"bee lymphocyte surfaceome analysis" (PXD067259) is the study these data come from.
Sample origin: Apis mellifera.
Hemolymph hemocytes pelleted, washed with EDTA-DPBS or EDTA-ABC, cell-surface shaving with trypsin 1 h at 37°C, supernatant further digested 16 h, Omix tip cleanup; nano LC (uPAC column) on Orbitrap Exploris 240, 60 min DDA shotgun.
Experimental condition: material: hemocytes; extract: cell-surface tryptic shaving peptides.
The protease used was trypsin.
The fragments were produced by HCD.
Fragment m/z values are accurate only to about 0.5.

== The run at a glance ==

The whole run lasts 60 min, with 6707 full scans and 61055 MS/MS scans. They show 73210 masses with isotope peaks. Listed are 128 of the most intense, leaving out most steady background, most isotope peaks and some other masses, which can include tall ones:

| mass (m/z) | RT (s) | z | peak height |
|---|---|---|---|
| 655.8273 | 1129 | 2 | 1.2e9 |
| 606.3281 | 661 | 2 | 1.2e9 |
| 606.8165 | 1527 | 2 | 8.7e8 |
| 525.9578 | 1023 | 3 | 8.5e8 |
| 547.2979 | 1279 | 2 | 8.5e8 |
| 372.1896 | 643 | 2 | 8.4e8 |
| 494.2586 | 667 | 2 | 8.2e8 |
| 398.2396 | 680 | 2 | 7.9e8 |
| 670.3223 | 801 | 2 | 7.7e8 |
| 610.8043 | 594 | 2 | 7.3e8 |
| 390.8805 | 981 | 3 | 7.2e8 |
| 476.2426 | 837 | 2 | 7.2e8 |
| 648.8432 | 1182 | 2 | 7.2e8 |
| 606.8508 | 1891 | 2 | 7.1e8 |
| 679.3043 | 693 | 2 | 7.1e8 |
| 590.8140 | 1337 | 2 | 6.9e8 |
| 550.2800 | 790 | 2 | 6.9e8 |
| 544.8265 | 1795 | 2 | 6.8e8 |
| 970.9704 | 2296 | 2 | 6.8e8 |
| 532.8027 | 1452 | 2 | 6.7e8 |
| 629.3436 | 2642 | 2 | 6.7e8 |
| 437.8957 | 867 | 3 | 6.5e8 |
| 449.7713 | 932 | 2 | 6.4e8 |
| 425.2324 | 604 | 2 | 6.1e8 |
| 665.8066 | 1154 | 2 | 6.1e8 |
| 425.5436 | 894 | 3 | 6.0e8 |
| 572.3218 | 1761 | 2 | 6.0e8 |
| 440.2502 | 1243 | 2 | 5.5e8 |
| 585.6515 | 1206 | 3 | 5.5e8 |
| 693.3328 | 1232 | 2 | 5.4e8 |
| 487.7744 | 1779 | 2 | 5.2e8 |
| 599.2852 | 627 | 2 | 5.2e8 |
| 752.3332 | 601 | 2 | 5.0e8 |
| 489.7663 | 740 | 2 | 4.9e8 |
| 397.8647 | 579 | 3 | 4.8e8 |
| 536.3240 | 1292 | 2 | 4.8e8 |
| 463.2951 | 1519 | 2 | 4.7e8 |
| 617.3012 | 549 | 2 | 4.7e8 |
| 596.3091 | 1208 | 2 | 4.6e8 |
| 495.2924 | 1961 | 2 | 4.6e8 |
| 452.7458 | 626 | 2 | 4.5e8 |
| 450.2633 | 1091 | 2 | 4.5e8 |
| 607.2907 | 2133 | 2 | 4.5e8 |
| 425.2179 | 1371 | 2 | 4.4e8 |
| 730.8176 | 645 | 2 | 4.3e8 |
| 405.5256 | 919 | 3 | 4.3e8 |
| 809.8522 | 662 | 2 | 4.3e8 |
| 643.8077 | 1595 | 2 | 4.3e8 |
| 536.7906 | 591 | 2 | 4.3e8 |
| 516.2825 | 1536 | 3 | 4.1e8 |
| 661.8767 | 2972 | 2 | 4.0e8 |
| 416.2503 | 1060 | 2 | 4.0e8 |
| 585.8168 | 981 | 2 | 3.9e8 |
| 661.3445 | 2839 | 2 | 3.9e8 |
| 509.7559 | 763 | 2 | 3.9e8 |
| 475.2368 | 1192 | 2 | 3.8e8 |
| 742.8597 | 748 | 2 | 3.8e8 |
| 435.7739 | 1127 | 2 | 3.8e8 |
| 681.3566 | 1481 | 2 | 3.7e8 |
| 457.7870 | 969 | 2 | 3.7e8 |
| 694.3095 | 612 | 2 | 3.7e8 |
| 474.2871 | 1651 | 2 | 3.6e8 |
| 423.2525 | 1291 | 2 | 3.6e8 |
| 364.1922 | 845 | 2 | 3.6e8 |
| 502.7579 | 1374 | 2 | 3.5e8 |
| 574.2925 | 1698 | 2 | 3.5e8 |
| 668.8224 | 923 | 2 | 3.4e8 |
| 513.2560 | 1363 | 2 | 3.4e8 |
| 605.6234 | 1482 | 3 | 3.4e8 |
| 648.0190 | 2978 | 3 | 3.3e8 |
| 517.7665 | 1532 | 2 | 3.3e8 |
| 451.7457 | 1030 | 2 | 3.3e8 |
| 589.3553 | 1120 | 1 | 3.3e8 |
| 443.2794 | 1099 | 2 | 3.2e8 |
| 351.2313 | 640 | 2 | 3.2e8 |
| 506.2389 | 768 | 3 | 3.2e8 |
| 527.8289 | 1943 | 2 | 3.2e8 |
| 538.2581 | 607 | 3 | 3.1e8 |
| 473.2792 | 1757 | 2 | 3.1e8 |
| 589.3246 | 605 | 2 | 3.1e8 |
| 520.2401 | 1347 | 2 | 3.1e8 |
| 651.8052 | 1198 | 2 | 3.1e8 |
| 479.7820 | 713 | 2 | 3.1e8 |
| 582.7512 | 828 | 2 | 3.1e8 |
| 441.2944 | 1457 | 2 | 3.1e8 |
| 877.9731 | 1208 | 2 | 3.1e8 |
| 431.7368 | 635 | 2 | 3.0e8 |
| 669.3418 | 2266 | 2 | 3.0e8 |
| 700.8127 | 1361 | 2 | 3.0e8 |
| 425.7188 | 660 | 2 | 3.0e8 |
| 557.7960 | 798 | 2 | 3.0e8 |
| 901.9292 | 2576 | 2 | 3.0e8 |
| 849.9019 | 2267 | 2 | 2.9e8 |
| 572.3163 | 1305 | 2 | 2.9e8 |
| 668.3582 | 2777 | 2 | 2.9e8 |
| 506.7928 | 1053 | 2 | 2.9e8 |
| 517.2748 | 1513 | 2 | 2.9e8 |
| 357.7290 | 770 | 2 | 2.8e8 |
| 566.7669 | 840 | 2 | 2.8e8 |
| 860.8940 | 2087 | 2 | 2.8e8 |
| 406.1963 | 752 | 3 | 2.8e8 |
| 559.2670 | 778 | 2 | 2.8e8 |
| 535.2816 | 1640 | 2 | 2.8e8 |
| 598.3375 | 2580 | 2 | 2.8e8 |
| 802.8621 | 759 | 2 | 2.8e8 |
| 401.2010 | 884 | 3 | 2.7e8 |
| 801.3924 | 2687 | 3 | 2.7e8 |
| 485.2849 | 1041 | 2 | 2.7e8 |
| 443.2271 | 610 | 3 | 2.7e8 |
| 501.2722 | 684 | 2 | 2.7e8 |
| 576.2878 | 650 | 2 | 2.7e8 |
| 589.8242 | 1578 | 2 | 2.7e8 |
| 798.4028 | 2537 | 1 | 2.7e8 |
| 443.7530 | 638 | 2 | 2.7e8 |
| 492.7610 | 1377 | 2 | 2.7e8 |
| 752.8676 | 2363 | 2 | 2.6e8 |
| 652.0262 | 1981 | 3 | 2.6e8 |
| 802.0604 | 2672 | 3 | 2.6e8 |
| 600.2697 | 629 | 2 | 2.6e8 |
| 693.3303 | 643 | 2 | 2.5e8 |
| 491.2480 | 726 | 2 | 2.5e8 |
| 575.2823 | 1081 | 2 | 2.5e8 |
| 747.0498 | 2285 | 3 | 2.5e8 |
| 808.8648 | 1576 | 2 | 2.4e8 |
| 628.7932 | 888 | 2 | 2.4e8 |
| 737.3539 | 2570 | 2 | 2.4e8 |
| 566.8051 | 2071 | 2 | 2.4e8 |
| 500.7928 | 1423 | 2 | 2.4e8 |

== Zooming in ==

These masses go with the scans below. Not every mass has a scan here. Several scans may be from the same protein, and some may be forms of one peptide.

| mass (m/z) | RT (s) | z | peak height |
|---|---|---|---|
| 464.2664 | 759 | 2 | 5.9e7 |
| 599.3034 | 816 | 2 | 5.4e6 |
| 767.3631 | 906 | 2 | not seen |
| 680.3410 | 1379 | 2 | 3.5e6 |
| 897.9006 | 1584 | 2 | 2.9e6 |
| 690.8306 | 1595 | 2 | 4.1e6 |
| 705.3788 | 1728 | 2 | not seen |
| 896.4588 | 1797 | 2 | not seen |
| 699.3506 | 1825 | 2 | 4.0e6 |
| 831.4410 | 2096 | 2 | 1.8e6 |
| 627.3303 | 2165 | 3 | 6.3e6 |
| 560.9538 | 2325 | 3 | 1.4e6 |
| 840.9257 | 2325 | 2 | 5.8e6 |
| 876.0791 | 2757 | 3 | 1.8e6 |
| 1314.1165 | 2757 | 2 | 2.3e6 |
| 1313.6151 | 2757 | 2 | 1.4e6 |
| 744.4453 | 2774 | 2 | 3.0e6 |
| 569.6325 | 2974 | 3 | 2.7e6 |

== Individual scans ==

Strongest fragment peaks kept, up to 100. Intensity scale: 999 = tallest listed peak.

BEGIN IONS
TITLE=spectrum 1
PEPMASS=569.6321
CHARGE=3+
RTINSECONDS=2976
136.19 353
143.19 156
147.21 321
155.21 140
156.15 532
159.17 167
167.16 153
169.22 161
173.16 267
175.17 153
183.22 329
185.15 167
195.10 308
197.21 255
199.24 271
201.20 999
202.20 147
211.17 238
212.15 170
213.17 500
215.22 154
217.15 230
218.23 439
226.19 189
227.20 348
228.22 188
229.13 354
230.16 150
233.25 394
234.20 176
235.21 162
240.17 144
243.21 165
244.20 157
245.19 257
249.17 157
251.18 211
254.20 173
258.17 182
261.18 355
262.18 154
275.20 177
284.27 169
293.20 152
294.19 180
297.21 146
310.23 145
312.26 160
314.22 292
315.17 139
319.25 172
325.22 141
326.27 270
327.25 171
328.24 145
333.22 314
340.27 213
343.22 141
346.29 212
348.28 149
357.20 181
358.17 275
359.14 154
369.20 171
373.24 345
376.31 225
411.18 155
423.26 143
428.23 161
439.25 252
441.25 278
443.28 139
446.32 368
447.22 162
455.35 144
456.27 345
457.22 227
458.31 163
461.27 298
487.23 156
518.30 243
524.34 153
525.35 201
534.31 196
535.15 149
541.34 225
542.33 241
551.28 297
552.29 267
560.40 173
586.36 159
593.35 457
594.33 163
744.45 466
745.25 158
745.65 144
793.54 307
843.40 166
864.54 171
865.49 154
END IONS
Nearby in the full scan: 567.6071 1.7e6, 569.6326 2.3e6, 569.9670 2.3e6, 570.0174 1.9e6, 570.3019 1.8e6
Sequences that fit:
1) KEDIEEVASLFLDAK [90%]
Source protein: RuvB-like helicase (409544, A0A7M7R5E0)
Marked peaks: y(1) 147.21, y(2) 218.23, b(2)-18 240.17, b(2) 258.17, y(3) 333.22, b(3) 373.24, y(4) 446.32, y(5) 593.35, y(5) 13C 594.33, b(6) 744.45, y(7) 793.54, b(7) 843.40, y(8) 864.54

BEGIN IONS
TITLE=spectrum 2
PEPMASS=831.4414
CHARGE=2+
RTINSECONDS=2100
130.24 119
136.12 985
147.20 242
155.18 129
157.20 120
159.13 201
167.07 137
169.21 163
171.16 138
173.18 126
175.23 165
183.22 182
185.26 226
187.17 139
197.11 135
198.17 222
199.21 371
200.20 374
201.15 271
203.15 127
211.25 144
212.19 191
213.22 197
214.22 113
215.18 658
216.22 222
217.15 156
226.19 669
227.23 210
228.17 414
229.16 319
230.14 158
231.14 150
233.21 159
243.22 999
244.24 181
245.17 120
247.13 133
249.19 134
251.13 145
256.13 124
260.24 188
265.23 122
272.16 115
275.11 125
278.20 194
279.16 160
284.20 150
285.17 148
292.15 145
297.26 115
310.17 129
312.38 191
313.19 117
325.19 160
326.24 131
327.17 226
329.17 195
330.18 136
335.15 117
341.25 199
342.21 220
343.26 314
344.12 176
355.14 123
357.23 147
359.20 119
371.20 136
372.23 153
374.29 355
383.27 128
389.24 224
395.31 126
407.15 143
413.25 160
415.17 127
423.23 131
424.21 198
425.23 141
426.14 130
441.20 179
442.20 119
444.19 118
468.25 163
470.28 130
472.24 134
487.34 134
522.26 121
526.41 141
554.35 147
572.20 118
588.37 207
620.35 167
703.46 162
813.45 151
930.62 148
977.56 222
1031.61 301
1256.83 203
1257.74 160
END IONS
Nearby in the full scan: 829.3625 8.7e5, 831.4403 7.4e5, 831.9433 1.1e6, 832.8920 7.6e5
Sequences that fit:
1) IEYPQTNIDTINLK [99%]
Source protein: Protein FAM114A2 (LOC551672, A0A7M7RAY0)
Marked peaks: immonium Y 136.12, y(1) 147.20, a(2) 215.18, b(2) 243.22, y(2) 260.24, y(3)-17 357.23, y(3) 374.29, y(4) 487.34, y(5) 588.37, y(6) 703.46, y(8) 930.62, y(9) 1031.61, y(11) 1256.83, y(11) 13C 1257.74

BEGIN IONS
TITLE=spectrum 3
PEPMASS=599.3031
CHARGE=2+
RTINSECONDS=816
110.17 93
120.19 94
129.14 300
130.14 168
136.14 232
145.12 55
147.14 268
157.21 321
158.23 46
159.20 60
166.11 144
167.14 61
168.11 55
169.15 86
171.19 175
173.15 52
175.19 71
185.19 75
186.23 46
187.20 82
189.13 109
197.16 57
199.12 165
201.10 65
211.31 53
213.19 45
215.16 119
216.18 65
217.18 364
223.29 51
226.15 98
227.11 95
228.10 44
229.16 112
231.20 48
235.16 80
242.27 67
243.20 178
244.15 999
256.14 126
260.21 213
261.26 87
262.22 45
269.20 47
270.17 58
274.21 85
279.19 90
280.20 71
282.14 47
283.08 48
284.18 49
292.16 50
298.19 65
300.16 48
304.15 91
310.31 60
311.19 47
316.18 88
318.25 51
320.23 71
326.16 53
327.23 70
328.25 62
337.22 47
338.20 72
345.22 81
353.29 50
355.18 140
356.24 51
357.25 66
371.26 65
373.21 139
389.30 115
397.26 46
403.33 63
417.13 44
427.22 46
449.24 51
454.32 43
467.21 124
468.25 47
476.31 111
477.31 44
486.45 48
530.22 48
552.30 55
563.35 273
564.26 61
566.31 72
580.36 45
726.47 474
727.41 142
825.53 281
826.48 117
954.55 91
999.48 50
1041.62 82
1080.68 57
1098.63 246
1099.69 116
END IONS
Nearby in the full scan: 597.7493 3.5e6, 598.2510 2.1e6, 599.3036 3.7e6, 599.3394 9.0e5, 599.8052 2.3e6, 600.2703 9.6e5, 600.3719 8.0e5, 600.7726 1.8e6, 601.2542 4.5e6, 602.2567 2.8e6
Sequences that fit:
1) VGSEVYSSEIK [99%]
Source protein: RuvB-like helicase (409544, A0A7M7R5E0)
Marked peaks: a(2) 129.14, immonium Y 136.14, y(1) 147.14, b(2) 157.21, b(3)-18 226.15, y(2)-18 242.27, y(2)-17 243.20, b(3) 244.15, y(2) 260.21, a(4) 345.22, b(4)-18 355.18, y(3)-18 371.26, b(4) 373.21, y(3) 389.30, b(5)-18 454.32, y(4) 476.31, y(4) 13C 477.31, y(5) 563.35, y(5) 13C 564.26, y(6) 726.47, y(6) 13C 727.41, y(7) 825.53, y(7) 13C 826.48, y(8) 954.55, y(9) 1041.62, y(10) 1098.63, y(10) 13C 1099.69

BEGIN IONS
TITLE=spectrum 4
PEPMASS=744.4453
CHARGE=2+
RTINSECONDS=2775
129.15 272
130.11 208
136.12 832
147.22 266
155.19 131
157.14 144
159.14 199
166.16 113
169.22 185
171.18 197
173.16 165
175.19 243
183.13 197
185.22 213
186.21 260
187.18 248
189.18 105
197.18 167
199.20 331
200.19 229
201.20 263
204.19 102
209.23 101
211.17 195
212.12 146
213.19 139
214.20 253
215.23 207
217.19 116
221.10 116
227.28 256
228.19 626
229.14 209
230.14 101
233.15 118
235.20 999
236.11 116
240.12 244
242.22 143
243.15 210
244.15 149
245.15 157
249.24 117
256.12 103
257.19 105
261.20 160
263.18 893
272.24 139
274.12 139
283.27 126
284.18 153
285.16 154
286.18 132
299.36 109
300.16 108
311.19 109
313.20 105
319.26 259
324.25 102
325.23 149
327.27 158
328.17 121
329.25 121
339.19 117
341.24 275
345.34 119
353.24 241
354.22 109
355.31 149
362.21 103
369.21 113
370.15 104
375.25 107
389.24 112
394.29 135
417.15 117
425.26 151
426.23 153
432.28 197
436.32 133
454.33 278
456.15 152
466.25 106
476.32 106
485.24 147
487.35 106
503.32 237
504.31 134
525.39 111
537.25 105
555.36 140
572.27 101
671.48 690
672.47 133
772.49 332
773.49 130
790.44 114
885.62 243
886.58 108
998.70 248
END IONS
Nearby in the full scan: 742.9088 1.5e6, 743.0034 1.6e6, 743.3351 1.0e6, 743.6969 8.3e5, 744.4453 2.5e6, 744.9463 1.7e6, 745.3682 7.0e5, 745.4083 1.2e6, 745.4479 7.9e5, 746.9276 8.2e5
Sequences that fit:
1) YVVQLLTPAALTAK [99%]
Source protein: RuvB-like helicase (409544, A0A7M7R5E0)
Marked peaks: y(1)-18 129.15, y(1) 147.22, y(2)-17 201.20, a(2) 235.20, b(2)-18 245.15, b(2) 263.18, y(3) 319.26, b(3) 362.21, y(4) 432.28, y(5) 503.32, y(7) 671.48, y(7) 13C 672.47, y(8) 772.49, y(8) 13C 773.49, y(9) 885.62, y(9) 13C 886.58, y(10) 998.70

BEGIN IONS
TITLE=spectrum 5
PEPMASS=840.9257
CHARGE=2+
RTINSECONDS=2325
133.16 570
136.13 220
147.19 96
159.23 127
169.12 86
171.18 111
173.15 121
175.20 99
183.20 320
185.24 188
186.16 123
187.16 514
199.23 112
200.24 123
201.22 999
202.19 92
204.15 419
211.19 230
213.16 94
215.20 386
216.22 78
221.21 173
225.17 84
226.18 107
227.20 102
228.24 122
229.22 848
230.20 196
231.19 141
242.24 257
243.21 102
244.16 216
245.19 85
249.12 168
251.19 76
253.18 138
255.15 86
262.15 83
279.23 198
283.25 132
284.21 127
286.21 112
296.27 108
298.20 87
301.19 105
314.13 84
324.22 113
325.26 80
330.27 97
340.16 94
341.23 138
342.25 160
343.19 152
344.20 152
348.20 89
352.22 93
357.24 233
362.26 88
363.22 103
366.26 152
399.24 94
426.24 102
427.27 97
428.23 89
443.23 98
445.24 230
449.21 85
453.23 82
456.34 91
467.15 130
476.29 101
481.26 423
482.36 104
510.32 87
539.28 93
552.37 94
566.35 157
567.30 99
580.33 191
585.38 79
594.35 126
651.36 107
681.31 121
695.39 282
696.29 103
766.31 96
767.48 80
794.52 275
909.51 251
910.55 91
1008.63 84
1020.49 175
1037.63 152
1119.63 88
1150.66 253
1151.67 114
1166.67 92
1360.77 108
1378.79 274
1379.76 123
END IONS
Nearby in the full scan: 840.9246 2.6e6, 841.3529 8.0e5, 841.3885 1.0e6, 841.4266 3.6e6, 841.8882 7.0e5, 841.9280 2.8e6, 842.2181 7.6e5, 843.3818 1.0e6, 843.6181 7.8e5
Sequences that fit:
1) EVIQDVTLHDLDVAN [99%]
Source protein: RuvB-like helicase (409544, A0A7M7R5E0)
Marked peaks: y(1) 133.16, y(2)-17 187.16, a(2) 201.22, y(2) 204.15, b(2)-18 211.19, b(2) 229.22, y(3)-17 286.21, b(3)-18 324.22, b(3) 342.25, b(4)-17 453.23, b(5) 585.38, b(10) 1150.66, b(10) 13C 1151.67, b(12)-18 1360.77, b(12) 1378.79, b(12) 13C 1379.76

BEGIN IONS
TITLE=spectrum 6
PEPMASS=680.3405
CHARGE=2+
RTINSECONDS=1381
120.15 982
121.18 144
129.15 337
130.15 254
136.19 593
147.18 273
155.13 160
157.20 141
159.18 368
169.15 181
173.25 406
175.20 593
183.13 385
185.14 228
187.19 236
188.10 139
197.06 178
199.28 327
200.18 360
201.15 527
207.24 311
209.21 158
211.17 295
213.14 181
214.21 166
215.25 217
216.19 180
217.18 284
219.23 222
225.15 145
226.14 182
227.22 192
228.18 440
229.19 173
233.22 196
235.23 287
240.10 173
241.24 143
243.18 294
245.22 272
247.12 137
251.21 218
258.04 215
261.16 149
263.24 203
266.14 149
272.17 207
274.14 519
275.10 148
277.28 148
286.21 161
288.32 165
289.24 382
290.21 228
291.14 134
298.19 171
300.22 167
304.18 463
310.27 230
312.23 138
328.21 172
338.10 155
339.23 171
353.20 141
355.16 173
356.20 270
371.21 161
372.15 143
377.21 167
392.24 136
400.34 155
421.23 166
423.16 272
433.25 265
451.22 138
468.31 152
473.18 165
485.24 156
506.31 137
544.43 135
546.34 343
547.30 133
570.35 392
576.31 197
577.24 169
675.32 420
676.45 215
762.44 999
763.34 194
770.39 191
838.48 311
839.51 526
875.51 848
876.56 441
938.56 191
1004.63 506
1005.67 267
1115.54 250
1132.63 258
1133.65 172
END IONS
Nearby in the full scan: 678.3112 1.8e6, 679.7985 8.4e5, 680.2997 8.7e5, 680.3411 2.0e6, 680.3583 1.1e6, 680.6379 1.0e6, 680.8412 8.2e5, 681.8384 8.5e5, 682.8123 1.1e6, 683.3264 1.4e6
Sequences that fit:
1) LNQELSELEER [99%]
Source protein: RNA polymerase-associated protein Rtf1 (725696, A0A7M7FYM5)
Marked peaks: y(1)-18 157.20, y(1) 175.20, a(2) 200.18, b(2)-17 211.17, b(2) 228.18, y(2)-18 286.21, y(2) 304.18, a(3) 328.21, b(3)-17 339.23, b(3) 356.20, y(3) 433.25, b(4)-17 468.31, b(4) 485.24, y(4) 546.34, y(4) 13C 547.30, y(5) 675.32, y(5) 13C 676.45, y(6) 762.44, y(6) 13C 763.34, y(7) 875.51, y(7) 13C 876.56, y(8) 1004.63, y(8) 13C 1005.67, y(9)-17 1115.54, y(9) 1132.63, y(9) 13C 1133.65

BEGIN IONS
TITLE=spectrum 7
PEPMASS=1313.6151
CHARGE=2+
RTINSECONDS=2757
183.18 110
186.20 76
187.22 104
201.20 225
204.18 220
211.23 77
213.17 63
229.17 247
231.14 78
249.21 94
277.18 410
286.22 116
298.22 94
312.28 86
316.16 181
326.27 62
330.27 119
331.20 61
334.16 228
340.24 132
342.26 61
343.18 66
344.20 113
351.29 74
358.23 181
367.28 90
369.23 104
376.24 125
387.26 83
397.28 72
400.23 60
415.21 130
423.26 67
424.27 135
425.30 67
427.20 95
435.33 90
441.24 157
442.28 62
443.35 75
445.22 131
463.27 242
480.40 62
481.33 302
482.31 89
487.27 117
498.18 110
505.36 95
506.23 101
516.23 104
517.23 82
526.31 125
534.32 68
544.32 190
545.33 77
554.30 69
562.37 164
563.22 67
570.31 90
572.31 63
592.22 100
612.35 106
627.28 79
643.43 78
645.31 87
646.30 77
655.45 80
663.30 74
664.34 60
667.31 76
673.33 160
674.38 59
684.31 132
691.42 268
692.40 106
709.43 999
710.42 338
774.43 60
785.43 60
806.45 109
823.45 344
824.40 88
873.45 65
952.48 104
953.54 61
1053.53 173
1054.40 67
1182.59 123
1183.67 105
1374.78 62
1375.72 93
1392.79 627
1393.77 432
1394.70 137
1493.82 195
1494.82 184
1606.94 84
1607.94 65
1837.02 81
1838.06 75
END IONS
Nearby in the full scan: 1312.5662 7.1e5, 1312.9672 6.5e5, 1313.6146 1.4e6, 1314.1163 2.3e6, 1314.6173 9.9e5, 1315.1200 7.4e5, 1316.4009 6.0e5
Sequences that fit:
1) EVFEGEVTELTPIETENPMGGYGK [99%]
Source protein: RuvB-like helicase (409544, A0A7M7R5E0)
Marked peaks: y(2)-18 186.20, y(2)-17 187.22, a(2) 201.20, y(2) 204.18, b(2)-18 211.23, b(2) 229.17, b(3)-18 358.23, y(3) 367.28, b(3) 376.24, y(4) 424.27, y(5)-18 463.27, y(5) 481.33, y(5) 13C 482.31, b(4)-18 487.27, b(4) 505.36, a(5) 534.32, b(5)-18 544.32, b(5) 562.37, b(5) 13C 563.22, y(6) 612.35, a(6) 663.30, b(6)-18 673.33, b(6) 691.42, y(7) 709.43, y(7) 13C 710.42, y(8)-17 806.45, y(8) 823.45, y(8) 13C 824.40, b(8)-18 873.45, y(9) 952.48, y(9) 13C 953.54, y(10) 1053.53, y(10) 13C 1054.40, y(11) 1182.59, y(11) 13C 1183.67, y(13)-18 1374.78, y(13)-17 1375.72, y(13) 1392.79, y(13) 13C 1393.77, y(14) 1493.82, y(14) 13C 1494.82, y(15) 1606.94, y(15) 13C 1607.94, y(17) 1837.02, y(17) 13C 1838.06

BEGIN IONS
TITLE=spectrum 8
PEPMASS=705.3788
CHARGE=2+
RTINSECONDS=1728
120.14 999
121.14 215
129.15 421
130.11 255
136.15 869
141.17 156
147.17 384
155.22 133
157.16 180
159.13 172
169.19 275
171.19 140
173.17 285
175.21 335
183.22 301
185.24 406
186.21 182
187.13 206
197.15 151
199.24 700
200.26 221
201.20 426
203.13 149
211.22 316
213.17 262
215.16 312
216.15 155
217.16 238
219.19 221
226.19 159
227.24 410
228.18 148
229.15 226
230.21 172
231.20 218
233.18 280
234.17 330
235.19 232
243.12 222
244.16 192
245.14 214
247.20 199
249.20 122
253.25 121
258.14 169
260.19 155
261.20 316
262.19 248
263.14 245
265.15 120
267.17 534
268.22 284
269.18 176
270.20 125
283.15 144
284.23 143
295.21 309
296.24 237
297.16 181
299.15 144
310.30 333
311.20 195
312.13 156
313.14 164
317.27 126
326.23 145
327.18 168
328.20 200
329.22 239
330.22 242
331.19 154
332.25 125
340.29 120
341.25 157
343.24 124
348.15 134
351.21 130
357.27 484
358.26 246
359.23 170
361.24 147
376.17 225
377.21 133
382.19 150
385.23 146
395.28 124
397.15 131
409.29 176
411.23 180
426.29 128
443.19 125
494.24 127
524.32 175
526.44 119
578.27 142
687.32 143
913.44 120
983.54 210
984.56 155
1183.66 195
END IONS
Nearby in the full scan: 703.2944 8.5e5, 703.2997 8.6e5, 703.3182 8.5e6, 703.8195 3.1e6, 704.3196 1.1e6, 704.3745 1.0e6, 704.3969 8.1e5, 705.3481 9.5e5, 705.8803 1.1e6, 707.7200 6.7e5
Sequences that fit:
1) ILTVTENDLTYK [90%]
Source protein: Transmembrane protein 177 (LOC113219136, A0A7M7MRH4)
Marked peaks: y(1)-18 129.15, immonium Y 136.15, y(1) 147.17, a(2) 199.24, b(2) 227.24, y(2) 310.30, b(3) 328.20, b(4)-18 409.29, y(3) 411.23, y(4) 524.32, y(8) 983.54, y(8) 13C 984.56, y(10) 1183.66

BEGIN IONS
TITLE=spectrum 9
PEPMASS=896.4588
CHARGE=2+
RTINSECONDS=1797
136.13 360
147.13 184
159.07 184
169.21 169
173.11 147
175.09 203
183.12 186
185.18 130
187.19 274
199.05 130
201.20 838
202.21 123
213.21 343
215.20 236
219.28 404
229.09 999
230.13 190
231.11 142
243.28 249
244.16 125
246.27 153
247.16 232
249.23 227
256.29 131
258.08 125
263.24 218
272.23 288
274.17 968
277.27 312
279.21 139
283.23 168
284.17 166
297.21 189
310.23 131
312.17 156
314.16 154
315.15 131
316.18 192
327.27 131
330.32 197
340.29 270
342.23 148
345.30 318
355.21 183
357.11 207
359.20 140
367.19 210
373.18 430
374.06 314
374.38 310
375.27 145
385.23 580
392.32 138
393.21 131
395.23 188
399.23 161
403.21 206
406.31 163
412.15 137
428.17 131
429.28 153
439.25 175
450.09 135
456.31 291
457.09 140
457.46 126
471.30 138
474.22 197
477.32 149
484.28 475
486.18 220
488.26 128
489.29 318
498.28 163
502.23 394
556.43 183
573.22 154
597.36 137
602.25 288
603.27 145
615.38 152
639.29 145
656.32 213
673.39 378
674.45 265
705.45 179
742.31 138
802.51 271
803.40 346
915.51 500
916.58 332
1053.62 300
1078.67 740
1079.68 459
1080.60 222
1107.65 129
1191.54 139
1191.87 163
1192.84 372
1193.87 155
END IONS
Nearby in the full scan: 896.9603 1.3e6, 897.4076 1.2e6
Sequences that fit:
1) VETGDVIYIEANNGAVK [99%]
Source protein: RuvB-like helicase (409544, A0A7M7R5E0)
Marked peaks: immonium Y 136.13, y(1) 147.13, a(2) 201.20, b(2) 229.09, y(2) 246.27, b(3)-18 312.17, b(3) 330.32, a(4) 359.20, y(5)-17 471.30, a(5) 474.22, b(5)-18 484.28, y(5) 488.26, b(5) 502.23, a(6) 573.22, y(6) 602.25, y(6) 13C 603.27, y(7)-17 656.32, y(7) 673.39, y(8) 802.51, y(9) 915.51, y(9) 13C 916.58, y(10) 1078.67, y(10) 13C 1079.68, y(11) 1191.54

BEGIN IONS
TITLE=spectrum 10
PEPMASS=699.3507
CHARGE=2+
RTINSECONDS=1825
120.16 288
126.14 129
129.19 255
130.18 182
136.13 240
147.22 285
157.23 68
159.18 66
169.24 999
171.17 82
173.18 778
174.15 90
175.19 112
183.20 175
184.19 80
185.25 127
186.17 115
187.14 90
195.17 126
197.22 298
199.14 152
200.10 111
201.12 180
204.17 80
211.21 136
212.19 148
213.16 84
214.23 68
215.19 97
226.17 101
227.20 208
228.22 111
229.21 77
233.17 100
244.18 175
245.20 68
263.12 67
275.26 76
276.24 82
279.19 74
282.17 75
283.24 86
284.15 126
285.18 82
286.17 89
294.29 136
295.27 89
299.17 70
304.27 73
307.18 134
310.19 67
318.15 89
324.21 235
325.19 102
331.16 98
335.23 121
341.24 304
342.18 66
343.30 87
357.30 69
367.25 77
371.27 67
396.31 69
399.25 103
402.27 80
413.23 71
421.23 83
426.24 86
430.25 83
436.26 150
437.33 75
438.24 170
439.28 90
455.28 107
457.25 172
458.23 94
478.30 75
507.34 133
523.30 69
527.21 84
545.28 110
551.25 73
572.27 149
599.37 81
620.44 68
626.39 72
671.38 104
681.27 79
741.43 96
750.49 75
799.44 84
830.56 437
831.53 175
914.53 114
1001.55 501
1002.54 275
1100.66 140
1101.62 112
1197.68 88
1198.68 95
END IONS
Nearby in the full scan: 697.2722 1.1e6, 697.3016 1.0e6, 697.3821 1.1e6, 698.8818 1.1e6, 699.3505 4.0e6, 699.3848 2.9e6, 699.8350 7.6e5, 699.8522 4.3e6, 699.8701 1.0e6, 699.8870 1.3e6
Sequences that fit:
1) SIPVSDQVDYFK [99%]
Source protein: Transmembrane protein 177 (LOC113219136, A0A7M7MRH4)
Marked peaks: immonium F 120.16, immonium Y 136.13, y(1) 147.22, a(2) 173.18, b(2)-18 183.20, b(2) 201.12, y(2)-18 276.24, y(2) 294.29, y(3) 457.25, y(4) 572.27, b(6) 599.37, y(5) 671.38, y(6) 799.44, y(7) 914.53, y(8) 1001.55, y(8) 13C 1002.54, y(9) 1100.66, y(9) 13C 1101.62, y(10) 1197.68

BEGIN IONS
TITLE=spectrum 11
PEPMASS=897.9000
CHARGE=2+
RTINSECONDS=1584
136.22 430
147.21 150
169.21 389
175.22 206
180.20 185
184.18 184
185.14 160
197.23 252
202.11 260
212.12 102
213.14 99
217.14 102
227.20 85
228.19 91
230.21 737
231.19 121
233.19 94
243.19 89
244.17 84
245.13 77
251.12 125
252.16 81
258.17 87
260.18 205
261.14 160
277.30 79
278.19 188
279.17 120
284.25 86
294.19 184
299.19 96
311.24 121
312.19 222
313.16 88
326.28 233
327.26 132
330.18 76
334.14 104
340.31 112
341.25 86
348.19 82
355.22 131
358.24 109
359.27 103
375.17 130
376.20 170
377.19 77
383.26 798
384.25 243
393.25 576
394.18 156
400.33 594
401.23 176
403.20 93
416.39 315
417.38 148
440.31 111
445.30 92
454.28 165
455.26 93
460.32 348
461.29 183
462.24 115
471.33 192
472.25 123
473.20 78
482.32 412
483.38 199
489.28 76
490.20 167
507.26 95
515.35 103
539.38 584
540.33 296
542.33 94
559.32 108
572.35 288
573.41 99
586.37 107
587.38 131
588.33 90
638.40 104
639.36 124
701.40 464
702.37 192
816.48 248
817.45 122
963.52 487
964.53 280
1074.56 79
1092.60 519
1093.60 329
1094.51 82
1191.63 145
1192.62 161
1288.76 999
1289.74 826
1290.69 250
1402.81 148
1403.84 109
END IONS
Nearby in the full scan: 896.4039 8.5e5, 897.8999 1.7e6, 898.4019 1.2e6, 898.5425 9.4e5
Sequences that fit:
1) NDYNPVEFDETAPGAR [99%]
Source protein: YTH domain-containing family protein 1 (551840, A0A7M7RB45)
Marked peaks: immonium Y 136.22, y(1) 175.22, a(2) 202.11, b(2)-18 212.12, y(2)-18 228.19, b(2) 230.21, b(3)-18 375.17, b(3)-17 376.20, y(4)-17 383.26, y(4)-17 13C 384.25, b(3) 393.25, b(3) 13C 394.18, y(4) 400.33, y(4) 13C 401.23, y(5) 471.33, y(9)^2 482.32, b(4)-18 489.28, b(4)-17 490.20, b(4) 507.26, y(6) 572.35, y(6) 13C 573.41, b(5)-18 586.37, b(5)-17 or y(11)-18^2 587.38, y(7) 701.40, y(7) 13C 702.37, y(8) 816.48, y(8) 13C 817.45, y(9) 963.52, y(9) 13C 964.53, y(10)-18 1074.56, y(10) 1092.60, y(10) 13C 1093.60, y(11) 1191.63, y(12) 1288.76, y(12) 13C 1289.74, y(13) 1402.81, y(13) 13C 1403.84

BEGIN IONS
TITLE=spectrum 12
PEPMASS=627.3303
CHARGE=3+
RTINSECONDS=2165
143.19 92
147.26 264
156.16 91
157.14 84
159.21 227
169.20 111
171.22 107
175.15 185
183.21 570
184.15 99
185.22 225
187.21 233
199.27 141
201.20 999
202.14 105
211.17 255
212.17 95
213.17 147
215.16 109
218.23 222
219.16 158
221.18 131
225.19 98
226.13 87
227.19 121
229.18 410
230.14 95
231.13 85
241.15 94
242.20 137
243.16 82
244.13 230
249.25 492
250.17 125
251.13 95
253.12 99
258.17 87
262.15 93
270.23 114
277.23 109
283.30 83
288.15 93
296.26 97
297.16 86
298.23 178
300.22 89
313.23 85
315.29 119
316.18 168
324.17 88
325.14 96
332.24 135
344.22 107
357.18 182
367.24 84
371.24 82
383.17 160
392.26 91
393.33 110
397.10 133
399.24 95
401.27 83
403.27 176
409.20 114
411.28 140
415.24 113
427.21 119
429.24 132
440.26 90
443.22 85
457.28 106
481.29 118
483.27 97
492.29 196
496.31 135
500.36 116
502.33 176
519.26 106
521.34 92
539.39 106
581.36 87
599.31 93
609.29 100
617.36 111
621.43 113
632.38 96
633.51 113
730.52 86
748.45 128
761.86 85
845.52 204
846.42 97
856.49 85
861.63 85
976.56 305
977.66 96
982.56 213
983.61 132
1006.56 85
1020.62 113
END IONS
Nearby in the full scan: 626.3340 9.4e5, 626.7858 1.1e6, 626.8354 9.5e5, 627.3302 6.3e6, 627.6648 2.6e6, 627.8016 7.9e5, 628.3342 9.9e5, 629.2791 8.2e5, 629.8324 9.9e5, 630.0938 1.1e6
Compared with scan 5, the neutral mass is about 199.13 Da heavier. Recurring here: scan 5's b(2). Moved by the same mass: that scan's y(1) to 332.24 (y(3) here), y(2) to 403.27 (y(4) here).
Sequences that fit:
1) EVIQDVTLHDLDVANAK [99%]
Source protein: RuvB-like helicase (409544, A0A7M7R5E0)
Marked peaks: y(1) 147.26, a(2) 201.20, b(2)-18 211.17, y(2) 218.23, b(2) 229.18, y(3) 332.24, y(4) 403.27, y(5) 502.33, y(6) 617.36, b(11)^2 632.38, y(8) 845.52, y(8) 13C 846.42, y(9) 982.56, y(9) 13C 983.61

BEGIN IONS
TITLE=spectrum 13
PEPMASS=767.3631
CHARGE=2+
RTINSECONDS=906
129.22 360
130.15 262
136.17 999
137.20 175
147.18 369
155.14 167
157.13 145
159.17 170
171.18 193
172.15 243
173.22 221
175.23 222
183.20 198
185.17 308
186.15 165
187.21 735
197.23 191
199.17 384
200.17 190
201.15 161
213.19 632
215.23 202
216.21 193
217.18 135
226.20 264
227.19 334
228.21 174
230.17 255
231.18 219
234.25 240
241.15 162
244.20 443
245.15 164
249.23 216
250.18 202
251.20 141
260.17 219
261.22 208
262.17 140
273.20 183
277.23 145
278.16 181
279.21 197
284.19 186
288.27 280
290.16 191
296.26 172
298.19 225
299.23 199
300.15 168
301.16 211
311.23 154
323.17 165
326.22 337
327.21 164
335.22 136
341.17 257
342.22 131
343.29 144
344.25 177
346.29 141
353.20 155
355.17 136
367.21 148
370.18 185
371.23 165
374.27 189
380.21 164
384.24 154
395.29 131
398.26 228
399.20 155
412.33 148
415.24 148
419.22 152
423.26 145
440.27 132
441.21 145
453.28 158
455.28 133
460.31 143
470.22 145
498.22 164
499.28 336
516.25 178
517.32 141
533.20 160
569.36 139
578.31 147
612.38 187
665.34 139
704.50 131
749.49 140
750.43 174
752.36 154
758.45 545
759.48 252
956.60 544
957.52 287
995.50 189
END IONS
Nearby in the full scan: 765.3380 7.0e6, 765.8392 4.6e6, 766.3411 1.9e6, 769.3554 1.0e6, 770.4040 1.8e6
Sequences that fit:
1) GNENYPTPSNAEIK [99%]
Source protein: YTH domain-containing family protein 1 (551840, A0A7M7RB45)
Marked peaks: y(1)-18 129.22, immonium Y 136.17, y(1) 147.18, b(2)-17 155.14, b(2) 172.15, y(2) 260.17, a(3) 273.20, b(3)-17 284.19, b(3) 301.16, b(4)-17 398.26, b(4) 415.24, y(4) 460.31, b(5) 578.31, y(9) 956.60, y(9) 13C 957.52

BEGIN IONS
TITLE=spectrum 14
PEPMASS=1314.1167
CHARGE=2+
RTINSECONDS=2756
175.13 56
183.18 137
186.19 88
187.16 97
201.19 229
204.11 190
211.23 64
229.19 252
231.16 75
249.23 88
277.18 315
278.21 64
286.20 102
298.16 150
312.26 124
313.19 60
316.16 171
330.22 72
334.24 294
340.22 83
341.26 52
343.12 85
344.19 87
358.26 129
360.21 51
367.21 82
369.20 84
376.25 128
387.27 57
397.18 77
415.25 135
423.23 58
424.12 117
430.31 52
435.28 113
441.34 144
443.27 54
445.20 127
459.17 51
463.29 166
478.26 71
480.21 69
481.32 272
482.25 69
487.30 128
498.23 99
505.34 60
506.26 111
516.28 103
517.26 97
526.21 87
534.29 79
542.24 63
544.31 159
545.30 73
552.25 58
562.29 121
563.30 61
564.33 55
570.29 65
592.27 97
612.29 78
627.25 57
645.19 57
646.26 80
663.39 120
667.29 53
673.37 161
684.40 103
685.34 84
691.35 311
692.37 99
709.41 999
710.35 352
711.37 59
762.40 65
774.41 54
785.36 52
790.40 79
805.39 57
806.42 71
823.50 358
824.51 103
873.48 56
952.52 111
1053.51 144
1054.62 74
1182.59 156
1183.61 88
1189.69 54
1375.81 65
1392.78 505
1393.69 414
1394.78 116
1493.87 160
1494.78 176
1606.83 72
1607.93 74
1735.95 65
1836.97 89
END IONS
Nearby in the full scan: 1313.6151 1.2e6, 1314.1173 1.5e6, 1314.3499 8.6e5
Sequences that fit:
1) EVFEGEVTELTPIETENPMGGYGK with an M+1 precursor [99%]
Source protein: RuvB-like helicase (409544, A0A7M7R5E0)
Marked peaks: y(2)-18 186.19, y(2)-17 187.16, a(2) 201.19, y(2) 204.11, b(2)-18 211.23, b(2) 229.19, b(3)-18 358.26, y(3) 367.21, b(3) 376.25, y(5)-18 463.29, y(5) 481.32, y(5) 13C 482.25, b(4)-18 487.30, b(4) 505.34, a(5) 534.29, b(5)-18 544.31, b(5) 562.29, b(5) 13C 563.30, y(6) 612.29, a(6) 663.39, b(6)-18 673.37, b(6) 691.35, y(7) 709.41, y(7) 13C 710.35, a(7) 762.40, b(7) 790.40, y(8)-18 805.39, y(8)-17 806.42, y(8) 823.50, y(8) 13C 824.51, b(8)-18 873.48, y(9) 952.52, y(10) 1053.51, y(10) 13C 1054.62, y(11) 1182.59, y(11) 13C 1183.61, y(13)-17 1375.81, y(13) 1392.78, y(13) 13C 1393.69, y(14) 1493.87, y(14) 13C 1494.78, y(15) 1606.83, y(15) 13C 1607.93, y(16) 1735.95, y(17) 1836.97

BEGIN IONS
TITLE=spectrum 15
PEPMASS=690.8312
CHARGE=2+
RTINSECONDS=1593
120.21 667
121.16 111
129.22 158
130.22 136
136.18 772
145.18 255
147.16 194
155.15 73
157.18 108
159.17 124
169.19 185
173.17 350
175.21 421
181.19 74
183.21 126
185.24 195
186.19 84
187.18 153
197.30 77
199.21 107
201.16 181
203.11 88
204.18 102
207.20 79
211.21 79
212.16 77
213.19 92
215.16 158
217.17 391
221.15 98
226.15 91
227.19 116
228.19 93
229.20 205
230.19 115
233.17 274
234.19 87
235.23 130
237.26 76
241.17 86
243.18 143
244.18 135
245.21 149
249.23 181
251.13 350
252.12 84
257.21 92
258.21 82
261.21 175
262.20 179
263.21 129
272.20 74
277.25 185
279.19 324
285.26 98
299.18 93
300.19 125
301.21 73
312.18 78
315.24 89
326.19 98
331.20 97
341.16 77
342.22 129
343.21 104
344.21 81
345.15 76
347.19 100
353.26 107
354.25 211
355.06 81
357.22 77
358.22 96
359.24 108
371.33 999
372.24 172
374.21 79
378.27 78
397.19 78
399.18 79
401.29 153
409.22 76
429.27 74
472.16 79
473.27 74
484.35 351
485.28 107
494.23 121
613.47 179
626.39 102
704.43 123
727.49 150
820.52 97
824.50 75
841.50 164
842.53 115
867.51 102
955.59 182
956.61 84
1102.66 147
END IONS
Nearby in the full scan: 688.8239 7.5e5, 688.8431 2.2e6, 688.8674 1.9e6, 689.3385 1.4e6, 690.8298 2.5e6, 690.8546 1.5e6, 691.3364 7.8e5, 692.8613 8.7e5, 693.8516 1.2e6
Sequences that fit:
1) YDFNNNEIPVR [99%]
Source protein: Transmembrane protein 177 (LOC113219136, A0A7M7MRH4)
Marked peaks: immonium F 120.21, y(1)-18 157.18, y(1) 175.21, a(2) 251.13, y(2)-17 257.21, b(2)-18 261.21, b(2) 279.19, y(3)-18 353.26, y(3)-17 354.25, y(3) 371.33, y(3) 13C 372.24, b(3)-17 409.22, y(4) 484.35, y(4) 13C 485.28, y(5) 613.47, y(6) 727.49, y(7)-17 824.50, y(7) 841.50, y(7) 13C 842.53, y(8) 955.59, y(8) 13C 956.61, y(9) 1102.66

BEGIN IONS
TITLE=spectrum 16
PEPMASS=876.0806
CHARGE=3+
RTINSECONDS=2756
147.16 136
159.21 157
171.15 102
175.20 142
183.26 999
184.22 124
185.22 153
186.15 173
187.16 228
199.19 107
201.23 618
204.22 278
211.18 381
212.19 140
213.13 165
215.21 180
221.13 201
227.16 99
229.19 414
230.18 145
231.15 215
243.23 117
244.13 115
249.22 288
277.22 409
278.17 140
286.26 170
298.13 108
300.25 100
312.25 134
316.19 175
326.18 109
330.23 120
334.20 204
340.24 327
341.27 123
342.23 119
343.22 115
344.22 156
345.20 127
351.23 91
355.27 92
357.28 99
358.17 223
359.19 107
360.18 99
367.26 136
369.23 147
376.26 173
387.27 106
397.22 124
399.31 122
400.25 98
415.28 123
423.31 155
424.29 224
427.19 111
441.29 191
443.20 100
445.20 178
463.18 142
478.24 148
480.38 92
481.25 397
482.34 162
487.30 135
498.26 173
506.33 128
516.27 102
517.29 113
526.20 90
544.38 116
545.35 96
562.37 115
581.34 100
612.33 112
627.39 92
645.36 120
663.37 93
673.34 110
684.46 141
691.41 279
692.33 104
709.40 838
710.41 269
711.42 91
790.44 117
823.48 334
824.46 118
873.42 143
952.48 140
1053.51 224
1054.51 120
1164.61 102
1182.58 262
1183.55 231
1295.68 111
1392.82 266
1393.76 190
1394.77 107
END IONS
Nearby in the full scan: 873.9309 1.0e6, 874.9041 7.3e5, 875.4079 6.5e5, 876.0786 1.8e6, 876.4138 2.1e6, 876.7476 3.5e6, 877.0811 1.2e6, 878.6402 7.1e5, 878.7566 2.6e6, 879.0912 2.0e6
The same neutral mass as scan 7, in a different charge state and at about the same time. Recurring here: scan 7's y(4), y(5), y(6), y(7), y(8), y(9), y(10) and y(11).
Sequences that fit:
1) EVFEGEVTELTPIETENPMGGYGK [99%]
Source protein: RuvB-like helicase (409544, A0A7M7R5E0)
Marked peaks: y(1) 147.16, y(2)-18 186.15, y(2)-17 187.16, a(2) 201.23, y(2) 204.22, b(2)-18 211.18, b(2) 229.19, y(7)^2 355.27, y(3) 367.26, b(3) 376.26, y(4) 424.29, y(5) 481.25, y(5) 13C 482.34, b(4)-18 487.30, b(5) 562.37, y(6) 612.33, a(6) 663.37, b(6)-18 673.34, b(6) or y(7)-18 691.41, y(7) 709.40, y(7) 13C 710.41, b(7) 790.44, y(8) 823.48, y(8) 13C 824.46, b(8)-18 873.42, y(9) 952.48, y(10) 1053.51, y(10) 13C 1054.51, y(11)-18 1164.61, y(11) 1182.58, y(11) 13C 1183.55, y(12) 1295.68

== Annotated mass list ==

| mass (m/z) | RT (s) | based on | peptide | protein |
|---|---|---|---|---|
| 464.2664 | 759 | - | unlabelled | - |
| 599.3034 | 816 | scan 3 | VGSEVYSSEIK | RuvB-like helicase (A0A7M7R5E0) |
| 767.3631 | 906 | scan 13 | GNENYPTPSNAEIK | YTH domain-containing family protein 1 (A0A7M7RB45) |
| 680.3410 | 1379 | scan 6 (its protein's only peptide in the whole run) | LNQELSELEER | RNA polymerase-associated protein Rtf1 (A0A7M7FYM5) (rests on one peptide) |
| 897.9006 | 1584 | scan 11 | NDYNPVEFDETAPGAR | YTH domain-containing family protein 1 (A0A7M7RB45) |
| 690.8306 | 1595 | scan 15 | YDFNNNEIPVR | Transmembrane protein 177 (A0A7M7MRH4) |
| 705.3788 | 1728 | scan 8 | ILTVTENDLTYK | Transmembrane protein 177 (A0A7M7MRH4) |
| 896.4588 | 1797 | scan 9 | VETGDVIYIEANNGAVK | RuvB-like helicase (A0A7M7R5E0) |
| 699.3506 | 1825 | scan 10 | SIPVSDQVDYFK | Transmembrane protein 177 (A0A7M7MRH4) |
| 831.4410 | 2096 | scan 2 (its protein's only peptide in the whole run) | IEYPQTNIDTINLK | Protein FAM114A2 (A0A7M7RAY0) (rests on one peptide) |
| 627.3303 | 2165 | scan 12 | EVIQDVTLHDLDVANAK | RuvB-like helicase (A0A7M7R5E0) |
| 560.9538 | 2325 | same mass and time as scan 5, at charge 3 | EVIQDVTLHDLDVAN | RuvB-like helicase (A0A7M7R5E0) |
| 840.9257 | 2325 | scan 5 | EVIQDVTLHDLDVAN | RuvB-like helicase (A0A7M7R5E0) |
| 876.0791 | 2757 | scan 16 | EVFEGEVTELTPIETENPMGGYGK | RuvB-like helicase (A0A7M7R5E0) |
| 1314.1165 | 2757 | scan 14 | EVFEGEVTELTPIETENPMGGYGK with an M+1 precursor | RuvB-like helicase (A0A7M7R5E0) |
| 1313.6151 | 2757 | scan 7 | EVFEGEVTELTPIETENPMGGYGK | RuvB-like helicase (A0A7M7R5E0) |
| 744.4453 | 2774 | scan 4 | YVVQLLTPAALTAK | RuvB-like helicase (A0A7M7R5E0) |
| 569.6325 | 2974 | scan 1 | KEDIEEVASLFLDAK | RuvB-like helicase (A0A7M7R5E0) |

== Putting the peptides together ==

- Scans 1, 3, 4, 5, 7, 9, 12, 14 and 16: 7 peptides of RuvB-like helicase (409544, A0A7M7R5E0). These scans cover residues 97-107, 129-152, 185-201, 233-249, 405-418 and 427-441 of its 456 residues.
- Scans 8, 10 and 15: 3 peptides of Transmembrane protein 177 (LOC113219136, A0A7M7MRH4). These scans cover residues 35-45, 148-159 and 275-286 of its 292 residues.
- Scans 11 and 13: 2 peptides of YTH domain-containing family protein 1 (551840, A0A7M7RB45). These scans cover residues 161-174 and 358-373 of its 587 residues.